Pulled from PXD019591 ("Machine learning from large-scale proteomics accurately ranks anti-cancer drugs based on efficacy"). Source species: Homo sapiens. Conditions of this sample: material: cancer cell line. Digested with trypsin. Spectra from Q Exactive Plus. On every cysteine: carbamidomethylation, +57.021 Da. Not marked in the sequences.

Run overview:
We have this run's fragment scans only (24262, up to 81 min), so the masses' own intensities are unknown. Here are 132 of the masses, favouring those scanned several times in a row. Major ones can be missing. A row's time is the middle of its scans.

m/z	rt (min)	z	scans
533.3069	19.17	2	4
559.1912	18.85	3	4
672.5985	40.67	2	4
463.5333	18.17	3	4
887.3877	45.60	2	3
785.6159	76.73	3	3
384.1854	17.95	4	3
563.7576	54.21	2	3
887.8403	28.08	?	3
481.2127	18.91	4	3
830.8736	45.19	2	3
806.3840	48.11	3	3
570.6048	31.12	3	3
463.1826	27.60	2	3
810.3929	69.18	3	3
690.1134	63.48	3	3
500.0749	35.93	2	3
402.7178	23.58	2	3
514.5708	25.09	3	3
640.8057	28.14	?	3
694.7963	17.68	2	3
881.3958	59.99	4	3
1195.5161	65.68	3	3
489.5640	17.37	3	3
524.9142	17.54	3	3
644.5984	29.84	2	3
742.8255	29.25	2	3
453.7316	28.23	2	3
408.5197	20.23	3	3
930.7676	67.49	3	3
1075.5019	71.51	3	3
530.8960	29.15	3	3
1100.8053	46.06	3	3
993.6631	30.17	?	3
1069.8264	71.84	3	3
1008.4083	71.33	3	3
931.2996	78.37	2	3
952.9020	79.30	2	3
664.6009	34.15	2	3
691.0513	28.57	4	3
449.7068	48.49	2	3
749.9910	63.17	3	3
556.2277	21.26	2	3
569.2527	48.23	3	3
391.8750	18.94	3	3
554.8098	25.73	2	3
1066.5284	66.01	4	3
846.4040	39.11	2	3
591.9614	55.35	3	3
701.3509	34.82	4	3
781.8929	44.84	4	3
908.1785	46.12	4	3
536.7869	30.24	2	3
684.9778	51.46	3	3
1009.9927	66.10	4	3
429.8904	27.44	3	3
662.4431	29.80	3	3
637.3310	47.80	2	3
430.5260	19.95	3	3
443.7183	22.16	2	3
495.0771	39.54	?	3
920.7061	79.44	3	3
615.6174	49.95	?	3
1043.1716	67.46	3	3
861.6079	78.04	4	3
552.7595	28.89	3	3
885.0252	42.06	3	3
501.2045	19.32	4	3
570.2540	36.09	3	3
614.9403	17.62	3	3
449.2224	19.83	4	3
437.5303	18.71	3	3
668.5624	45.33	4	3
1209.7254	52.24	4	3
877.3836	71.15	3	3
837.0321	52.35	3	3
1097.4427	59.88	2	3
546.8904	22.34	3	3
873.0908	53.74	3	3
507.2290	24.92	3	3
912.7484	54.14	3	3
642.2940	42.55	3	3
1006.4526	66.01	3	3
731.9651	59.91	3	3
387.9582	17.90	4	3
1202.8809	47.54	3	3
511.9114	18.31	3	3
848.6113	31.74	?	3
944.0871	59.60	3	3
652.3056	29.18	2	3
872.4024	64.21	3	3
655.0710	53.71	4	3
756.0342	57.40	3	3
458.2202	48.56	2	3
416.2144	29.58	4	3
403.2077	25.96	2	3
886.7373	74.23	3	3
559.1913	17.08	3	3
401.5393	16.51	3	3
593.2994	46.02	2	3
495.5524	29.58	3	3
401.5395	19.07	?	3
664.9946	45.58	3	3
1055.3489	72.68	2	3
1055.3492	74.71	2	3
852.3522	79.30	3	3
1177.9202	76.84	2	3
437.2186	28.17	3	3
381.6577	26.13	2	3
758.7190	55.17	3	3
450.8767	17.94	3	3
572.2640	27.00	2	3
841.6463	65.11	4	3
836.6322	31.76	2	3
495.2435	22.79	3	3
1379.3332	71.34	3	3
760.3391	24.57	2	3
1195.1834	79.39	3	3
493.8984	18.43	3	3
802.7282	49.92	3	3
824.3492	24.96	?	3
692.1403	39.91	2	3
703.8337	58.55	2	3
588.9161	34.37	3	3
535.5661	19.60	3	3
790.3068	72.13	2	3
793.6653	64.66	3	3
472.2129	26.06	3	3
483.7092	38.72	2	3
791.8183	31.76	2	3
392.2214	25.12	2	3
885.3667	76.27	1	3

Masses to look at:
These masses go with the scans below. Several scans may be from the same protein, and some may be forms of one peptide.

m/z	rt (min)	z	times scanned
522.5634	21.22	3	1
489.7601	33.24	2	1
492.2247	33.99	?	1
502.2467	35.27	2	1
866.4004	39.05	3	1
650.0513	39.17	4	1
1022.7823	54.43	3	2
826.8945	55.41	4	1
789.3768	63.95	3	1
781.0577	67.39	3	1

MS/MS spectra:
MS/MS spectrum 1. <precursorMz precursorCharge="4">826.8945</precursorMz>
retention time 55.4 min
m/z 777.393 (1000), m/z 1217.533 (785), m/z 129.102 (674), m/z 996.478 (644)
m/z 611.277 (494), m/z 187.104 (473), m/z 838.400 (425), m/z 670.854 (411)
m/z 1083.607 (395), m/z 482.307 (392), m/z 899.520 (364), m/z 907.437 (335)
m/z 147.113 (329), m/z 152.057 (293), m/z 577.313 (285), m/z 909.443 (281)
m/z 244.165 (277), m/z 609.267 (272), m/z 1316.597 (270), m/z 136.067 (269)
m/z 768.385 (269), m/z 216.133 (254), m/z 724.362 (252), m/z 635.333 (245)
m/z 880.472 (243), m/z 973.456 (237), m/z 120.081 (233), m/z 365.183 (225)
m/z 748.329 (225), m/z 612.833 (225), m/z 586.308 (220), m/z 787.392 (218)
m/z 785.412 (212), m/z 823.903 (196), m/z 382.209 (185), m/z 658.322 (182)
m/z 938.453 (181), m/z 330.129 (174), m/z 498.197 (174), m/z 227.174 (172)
Candidate: KVDAQSSAGEEDVLLSKS(ph)PSSLSANIISS(ph)PK (low, 40%) or KVDAQSSAGEEDVLLSKSPS(ph)SLSANIISS(ph)PK (very low, 10%) or KVDAQSSAGEEDVLLSKS(ph)PSSLSANIIS(ph)SPK (very low, 10%) or KVDAQSSAGEEDVLLSKSPSS(ph)LSANIISS(ph)PK (very low, 10%)
Same sequence; the site is what is uncertain.
What each peak is for the first candidate: 129.10 y1-H2O, 147.11 y1, 244.17 y2, 498.20 y4, 609.27 b12++, 611.28 y5, 724.36 y6, 787.39 b8, 838.40 y7, 909.44 y8, 938.45 y17++, 973.46 b10, 996.48 y9, 1217.53 b12, 1316.60 b13

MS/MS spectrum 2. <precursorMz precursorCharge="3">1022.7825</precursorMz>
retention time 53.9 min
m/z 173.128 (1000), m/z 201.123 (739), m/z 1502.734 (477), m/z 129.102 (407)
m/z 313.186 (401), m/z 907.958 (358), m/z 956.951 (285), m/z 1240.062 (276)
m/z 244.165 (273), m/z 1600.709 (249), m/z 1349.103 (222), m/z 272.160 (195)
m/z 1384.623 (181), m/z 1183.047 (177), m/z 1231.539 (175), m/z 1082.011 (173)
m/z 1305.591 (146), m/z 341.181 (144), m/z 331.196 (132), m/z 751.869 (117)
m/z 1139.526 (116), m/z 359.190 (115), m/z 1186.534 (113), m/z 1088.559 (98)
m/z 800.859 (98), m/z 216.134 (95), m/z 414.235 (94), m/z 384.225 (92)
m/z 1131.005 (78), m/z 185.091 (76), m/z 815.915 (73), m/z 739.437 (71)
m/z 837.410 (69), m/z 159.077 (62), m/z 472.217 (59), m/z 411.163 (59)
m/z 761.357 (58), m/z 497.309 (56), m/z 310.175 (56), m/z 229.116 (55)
Candidate: SLASMNSDCSTPSKPTSESFDLELAS(ph)PK (very high, 99%)
What each peak is: 129.10 y1-H2O, 159.08 internal-AS, 173.13 a2, 185.09 internal-PS, 201.12 b2, 216.13 internal-SK, 229.12 internal-DL, 244.17 y2, 272.16 b3, 313.19 y3-H3PO4, 331.20 a4, 341.18 b4-H2O, 359.19 b4, 384.23 y4-H3PO4, 411.16 y3, 414.24 internal-TPSK, 472.22 b5-H2O, 497.31 y5-H3PO4, 739.44 y7-H3PO4, 751.87 y14-H3PO4++, 800.86 y14++, 815.92 y15-H3PO4++, 837.41 y7, 907.96 y17-H3PO4++, 956.95 y17++, 1082.01 y20-H3PO4++, 1088.56 y10-H3PO4, 1131.01 y20++, 1139.53 y21-H3PO4++, 1183.05 y22-H3PO4++, 1186.53 y10, 1240.06 y23-H3PO4++, 1305.59 y24-H3PO4++, 1349.10 y25-H3PO4++, 1502.73 y14-H3PO4, 1600.71 y14

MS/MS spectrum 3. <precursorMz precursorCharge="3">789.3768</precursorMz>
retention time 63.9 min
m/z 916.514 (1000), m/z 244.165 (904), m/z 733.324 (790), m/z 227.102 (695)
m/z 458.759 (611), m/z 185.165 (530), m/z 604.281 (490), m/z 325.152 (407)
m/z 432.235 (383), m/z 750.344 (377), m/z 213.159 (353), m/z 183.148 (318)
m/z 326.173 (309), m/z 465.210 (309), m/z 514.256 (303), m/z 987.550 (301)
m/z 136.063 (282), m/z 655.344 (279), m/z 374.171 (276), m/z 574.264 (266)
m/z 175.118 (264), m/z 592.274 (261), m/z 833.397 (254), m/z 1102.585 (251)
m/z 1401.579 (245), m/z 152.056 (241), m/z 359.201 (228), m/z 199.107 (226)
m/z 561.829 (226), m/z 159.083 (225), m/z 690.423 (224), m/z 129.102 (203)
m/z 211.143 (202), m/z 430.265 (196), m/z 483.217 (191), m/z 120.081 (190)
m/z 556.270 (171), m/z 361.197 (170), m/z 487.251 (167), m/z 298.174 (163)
Candidate: S(ph)APSSAPSTPLSTDAPEFLSVPK (very low, 20%) or SAPSSAPSTPLS(ph)TDAPEFLSVPK (very low, 20%) or SAPSSAPST(ph)PLSTDAPEFLSVPK (very low, 15%) or SAPS(ph)SAPSTPLSTDAPEFLSVPK (very low, 10%)
Same sequence; the site is what is uncertain.
What each peak is for the first candidate: 120.08 Imm-F, 129.10 y1-H2O, 244.17 y2, 298.17 internal-PLS, 325.15 b4-H3PO4, 374.17 internal-PEF, 430.27 y4, 458.76 y8++, 483.22 b6-H3PO4, 487.25 internal-PEFL, 690.42 y6, 916.51 y8, 987.55 y9, 1102.59 y10

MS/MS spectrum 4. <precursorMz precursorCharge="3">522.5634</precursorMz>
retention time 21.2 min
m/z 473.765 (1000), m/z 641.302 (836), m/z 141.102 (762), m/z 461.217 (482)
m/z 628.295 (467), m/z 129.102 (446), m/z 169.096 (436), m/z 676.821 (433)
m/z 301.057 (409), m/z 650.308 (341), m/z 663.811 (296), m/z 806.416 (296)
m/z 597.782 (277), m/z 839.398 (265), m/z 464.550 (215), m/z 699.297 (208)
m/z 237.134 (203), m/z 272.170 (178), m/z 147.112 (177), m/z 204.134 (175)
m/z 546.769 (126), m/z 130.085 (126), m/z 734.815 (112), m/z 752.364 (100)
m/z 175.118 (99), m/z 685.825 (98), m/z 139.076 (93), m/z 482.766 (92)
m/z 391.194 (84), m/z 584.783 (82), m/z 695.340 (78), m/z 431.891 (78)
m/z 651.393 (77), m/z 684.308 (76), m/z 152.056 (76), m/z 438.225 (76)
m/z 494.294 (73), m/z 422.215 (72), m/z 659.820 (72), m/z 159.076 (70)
Candidate: PASGPSSRPTS(ph)PCGK (low, 40%) or PAS(ph)GPSSRPTSPCGK (very low, 25%) or PASGPS(ph)SRPTSPCGK (very low, 10%) or PASGPSS(ph)RPTSPCGK (very low, 5%)
Same sequence; the site is what is uncertain.
What each peak is for the first candidate: 129.10 y1-H2O, 130.09 y1-NH3, 141.10 a2, 147.11 y1, 169.10 b2, 204.13 y2, 461.22 y4, 650.31 y13-H3PO4++, 685.83 y14-H3PO4++, 699.30 y13++, 734.82 y14++

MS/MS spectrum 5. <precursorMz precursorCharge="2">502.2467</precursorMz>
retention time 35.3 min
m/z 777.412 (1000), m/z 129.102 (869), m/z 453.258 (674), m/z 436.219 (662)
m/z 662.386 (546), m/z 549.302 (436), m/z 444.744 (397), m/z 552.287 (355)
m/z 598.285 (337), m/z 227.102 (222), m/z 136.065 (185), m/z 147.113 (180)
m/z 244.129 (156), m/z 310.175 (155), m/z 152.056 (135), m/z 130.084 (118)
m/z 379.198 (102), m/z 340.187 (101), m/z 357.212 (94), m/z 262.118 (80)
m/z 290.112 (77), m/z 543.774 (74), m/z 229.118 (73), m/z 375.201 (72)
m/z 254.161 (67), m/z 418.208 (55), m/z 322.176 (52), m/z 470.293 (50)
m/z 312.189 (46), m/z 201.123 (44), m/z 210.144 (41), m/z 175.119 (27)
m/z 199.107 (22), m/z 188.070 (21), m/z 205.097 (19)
Candidate: KDIIGS(ph)YK (very high, 99%)
What each peak is: 129.10 y1-H2O, 130.08 y1-NH3, 147.11 y1, 201.12 internal-DI-CO, 227.10 b2-NH3, 229.12 internal-DI, 244.13 b2, 310.18 y2, 340.19 b3-NH3, 357.21 b3, 379.20 y3-H3PO4, 436.22 y4-H3PO4, 453.26 p-H3PO4++, 470.29 b4, 549.30 y5-H3PO4, 662.39 y6-H3PO4, 777.41 y7-H3PO4

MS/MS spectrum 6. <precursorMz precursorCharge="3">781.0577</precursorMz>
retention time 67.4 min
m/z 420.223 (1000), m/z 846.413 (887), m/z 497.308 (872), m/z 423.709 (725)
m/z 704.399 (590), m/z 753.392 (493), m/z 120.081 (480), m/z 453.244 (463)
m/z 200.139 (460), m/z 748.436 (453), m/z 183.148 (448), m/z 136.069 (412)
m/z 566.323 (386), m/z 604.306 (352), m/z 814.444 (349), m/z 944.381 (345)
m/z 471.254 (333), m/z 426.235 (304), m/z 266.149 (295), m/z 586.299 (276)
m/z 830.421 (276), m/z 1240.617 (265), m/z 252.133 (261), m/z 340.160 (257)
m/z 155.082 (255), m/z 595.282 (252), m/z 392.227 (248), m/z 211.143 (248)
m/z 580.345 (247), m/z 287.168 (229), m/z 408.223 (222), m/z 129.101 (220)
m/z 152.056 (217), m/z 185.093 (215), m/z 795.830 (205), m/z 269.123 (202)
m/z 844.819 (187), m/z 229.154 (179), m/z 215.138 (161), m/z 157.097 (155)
Candidate: AGGTALLPGPPAPSPLPAT(ph)PLS(ph)AK (high, 90%)
What each peak is: 129.10 y1-H2O, 155.08 internal-PG, 157.10 internal-PS-CO, 183.15 internal-LP-CO, 185.09 internal-PS, 200.14 y2-H2O, 211.14 internal-LP, 252.13 internal-PGP, 266.15 internal-PPA, 269.12 b4-H2O, 287.17 y3-H3PO4, 340.16 b5-H2O, 420.22 internal-PGPPA, 423.71 y8-H3PO4++, 453.24 b6-H2O, 471.25 b6, 497.31 y5-H3PO4, 566.32 b7-H2O, 595.28 y5, 753.39 y15-H3PO4++, 830.42 y17-H3PO4++, 846.41 y8-H3PO4, 944.38 y8, 1240.62 y12-H3PO4

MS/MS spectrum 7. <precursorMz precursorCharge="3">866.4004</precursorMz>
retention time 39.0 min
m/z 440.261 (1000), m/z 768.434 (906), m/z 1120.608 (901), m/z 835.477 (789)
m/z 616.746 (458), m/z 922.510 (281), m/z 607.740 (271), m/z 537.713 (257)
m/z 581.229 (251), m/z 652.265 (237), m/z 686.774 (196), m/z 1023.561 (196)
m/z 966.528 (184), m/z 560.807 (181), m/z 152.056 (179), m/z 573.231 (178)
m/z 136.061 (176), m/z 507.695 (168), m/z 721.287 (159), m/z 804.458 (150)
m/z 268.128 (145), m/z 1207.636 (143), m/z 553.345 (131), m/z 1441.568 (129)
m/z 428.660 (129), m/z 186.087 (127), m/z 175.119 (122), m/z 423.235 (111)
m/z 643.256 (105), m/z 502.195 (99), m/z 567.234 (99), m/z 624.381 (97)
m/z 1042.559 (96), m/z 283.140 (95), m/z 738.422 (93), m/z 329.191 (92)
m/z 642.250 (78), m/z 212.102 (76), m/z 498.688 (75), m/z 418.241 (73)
Candidate: ASPGHS(ph)PHYFAASSPTSPNALPPAR (low, 50%) or AS(ph)PGHSPHYFAASSPTSPNALPPAR (very low, 25%) or ASPGHSPHY(ph)FAASSPTSPNALPPAR (very low, 20%)
Same sequence; the site is what is uncertain.
What each peak is for the first candidate: 175.12 y1, 186.09 internal-NA, 212.10 internal-PN, 283.14 internal-PNA, 418.24 y8++, 423.24 y4-NH3, 440.26 y4, 498.69 b9-H2O++, 507.70 b9++, 553.35 y5, 560.81 y11++, 581.23 b10++, 607.74 b11-H2O++, 616.75 b11++, 624.38 y6, 643.26 b12-H2O++, 652.27 b12++, 686.77 b13-H2O++, 738.42 y7, 835.48 y8, 922.51 y9, 1023.56 y10, 1120.61 y11, 1207.64 y12

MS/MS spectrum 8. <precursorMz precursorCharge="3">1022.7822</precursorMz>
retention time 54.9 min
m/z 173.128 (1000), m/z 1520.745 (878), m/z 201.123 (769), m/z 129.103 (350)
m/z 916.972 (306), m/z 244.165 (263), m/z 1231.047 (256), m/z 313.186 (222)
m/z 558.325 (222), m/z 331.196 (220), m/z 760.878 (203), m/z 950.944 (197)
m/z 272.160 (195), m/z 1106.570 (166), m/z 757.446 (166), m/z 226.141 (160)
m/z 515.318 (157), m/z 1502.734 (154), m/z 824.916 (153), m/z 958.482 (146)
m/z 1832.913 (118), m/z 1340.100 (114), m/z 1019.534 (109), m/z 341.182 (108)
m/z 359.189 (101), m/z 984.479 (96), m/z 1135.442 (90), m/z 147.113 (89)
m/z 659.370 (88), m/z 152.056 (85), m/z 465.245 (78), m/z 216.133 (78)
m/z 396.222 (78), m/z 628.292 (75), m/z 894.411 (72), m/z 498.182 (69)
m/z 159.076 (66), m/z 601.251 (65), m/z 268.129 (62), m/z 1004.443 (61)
The same precursor as scan 2. A modification may sit on another residue here, which would move the fragments between the two sites. The peaks in common include that scan's b2, b3, b4 and y2.
Candidate: SLASMNSDCST(ph)PSKPTSESFDLELASPK (moderate, 80%) or SLASMNS(ph)DCSTPSKPTSESFDLELASPK (very low, 10%) or SLASMNSDCS(ph)TPSKPTSESFDLELASPK (very low, 5%)
Same sequence; the site is what is uncertain.
What each peak is for the first candidate: 129.10 y1-H2O, 147.11 y1, 159.08 internal-AS, 173.13 a2, 201.12 b2, 216.13 internal-SK, 244.17 y2, 272.16 b3, 313.19 y3-H2O, 331.20 y3, 341.18 b4-H2O, 359.19 b4, 515.32 y5, 757.45 y7, 760.88 y14++, 824.92 y15++, 916.97 y17++, 958.48 y18-H3PO4++, 1019.53 y9, 1106.57 y10, 1502.73 y14-H2O, 1520.75 y14, 1832.91 y17

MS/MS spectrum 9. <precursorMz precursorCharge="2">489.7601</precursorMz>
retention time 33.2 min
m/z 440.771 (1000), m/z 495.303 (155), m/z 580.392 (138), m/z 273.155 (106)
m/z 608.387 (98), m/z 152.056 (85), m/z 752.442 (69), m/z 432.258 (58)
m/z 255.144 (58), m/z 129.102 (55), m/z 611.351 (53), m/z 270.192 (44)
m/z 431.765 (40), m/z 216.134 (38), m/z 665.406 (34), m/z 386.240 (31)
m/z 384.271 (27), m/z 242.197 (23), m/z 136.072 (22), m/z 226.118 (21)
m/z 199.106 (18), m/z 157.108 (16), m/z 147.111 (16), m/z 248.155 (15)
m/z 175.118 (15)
Candidate: RLPQIGS(ph)K (very high, 99%)
What each peak is: 129.10 y1-H2O, 147.11 y1, 216.13 y2-H3PO4, 226.12 internal-PQ, 242.20 a2, 248.16 b4++, 270.19 b2, 273.16 y3-H3PO4, 386.24 y4-H3PO4, 440.77 p-H3PO4++, 495.30 b4, 580.39 a5, 608.39 b5, 611.35 y6-H3PO4, 665.41 b6

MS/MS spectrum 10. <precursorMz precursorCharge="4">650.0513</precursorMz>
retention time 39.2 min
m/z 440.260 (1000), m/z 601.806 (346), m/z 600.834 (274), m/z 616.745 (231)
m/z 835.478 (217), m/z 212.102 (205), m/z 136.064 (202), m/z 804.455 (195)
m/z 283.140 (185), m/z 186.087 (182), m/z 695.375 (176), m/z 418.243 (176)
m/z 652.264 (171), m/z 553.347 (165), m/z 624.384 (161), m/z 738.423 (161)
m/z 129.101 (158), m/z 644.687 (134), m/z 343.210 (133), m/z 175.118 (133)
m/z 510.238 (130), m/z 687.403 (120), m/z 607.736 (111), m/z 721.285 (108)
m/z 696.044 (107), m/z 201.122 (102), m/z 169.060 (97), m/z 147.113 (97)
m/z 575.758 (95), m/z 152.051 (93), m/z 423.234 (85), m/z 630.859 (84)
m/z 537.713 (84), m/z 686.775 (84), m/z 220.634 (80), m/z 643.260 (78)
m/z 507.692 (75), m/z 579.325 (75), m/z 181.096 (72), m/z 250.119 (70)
Candidate: AS(ph)PGHSPHYFAASSPTSPNALPPAR (very low, 30%) or ASPGHS(ph)PHYFAASSPTSPNALPPAR (very low, 30%) or ASPGHSPHY(ph)FAASSPTSPNALPPAR (very low, 25%)
Same sequence; the site is what is uncertain.
What each peak is for the first candidate: 175.12 y1, 186.09 internal-NA, 212.10 internal-PN, 220.63 y4++, 283.14 internal-PNA, 343.21 y3, 418.24 y8++, 423.23 y4-NH3, 440.26 y4, 507.69 b9++, 553.35 y5, 607.74 b11-H2O++, 616.75 b11++, 624.38 y6, 643.26 b12-H2O++, 652.26 b12++, 686.78 b13-H2O++, 738.42 y7, 835.48 y8

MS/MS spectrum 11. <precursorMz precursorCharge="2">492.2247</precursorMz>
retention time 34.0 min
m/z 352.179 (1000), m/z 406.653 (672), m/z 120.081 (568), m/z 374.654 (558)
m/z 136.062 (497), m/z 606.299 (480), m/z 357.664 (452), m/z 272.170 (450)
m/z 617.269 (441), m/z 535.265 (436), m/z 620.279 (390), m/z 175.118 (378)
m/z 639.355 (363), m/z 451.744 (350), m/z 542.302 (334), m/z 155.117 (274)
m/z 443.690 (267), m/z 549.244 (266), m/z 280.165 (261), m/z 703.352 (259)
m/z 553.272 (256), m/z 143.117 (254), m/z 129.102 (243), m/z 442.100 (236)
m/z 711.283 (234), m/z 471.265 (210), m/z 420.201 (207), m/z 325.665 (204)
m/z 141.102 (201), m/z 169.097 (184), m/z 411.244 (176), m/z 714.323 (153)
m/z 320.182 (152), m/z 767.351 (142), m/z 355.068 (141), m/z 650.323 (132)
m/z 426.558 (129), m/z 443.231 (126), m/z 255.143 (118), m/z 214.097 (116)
Candidate: S(ph)LPAAAM(ox)AR (high, 95%)
What each peak is: 175.12 y1, 280.17 b3-H3PO4, 320.18 y7-CH4SO++, 352.18 y7++, 443.23 p-H3PO4++, 471.27 y5-CH4SO, 535.27 y5, 542.30 y6-CH4SO, 606.30 y6, 639.36 y7-CH4SO, 703.35 y7

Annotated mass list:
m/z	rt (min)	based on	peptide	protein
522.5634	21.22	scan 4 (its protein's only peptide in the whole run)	PASGPSSRPTS(ph)PCGK (site uncertain)	NFATC3 (rests on one peptide)
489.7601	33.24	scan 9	RLPQIGS(ph)K	USP32 (or a close relative)
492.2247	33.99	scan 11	S(ph)LPAAAM(ox)AR	SF1 (or a close relative)
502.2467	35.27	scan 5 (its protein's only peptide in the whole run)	KDIIGS(ph)YK	TBC1D2B (rests on one peptide)
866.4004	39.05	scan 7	ASPGHS(ph)PHYFAASSPTSPNALPPAR (site uncertain)	NUP210
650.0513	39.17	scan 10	AS(ph)PGHSPHYFAASSPTSPNALPPAR (site uncertain)	NUP210
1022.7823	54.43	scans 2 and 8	SLASMNSDCSTPSKPTSESFDLELAS(ph)PK	DOCK2
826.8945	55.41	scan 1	KVDAQSSAGEEDVLLSKS(ph)PSSLSANIISS(ph)PK (only a guess)	USP32, if the peptide is right
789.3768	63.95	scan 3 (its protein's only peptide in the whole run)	S(ph)APSSAPSTPLSTDAPEFLSVPK (only a guess)	PITPNC1, if the peptide is right (rests on one peptide)
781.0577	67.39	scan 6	AGGTALLPGPPAPSPLPAT(ph)PLS(ph)AK	ARHGEF18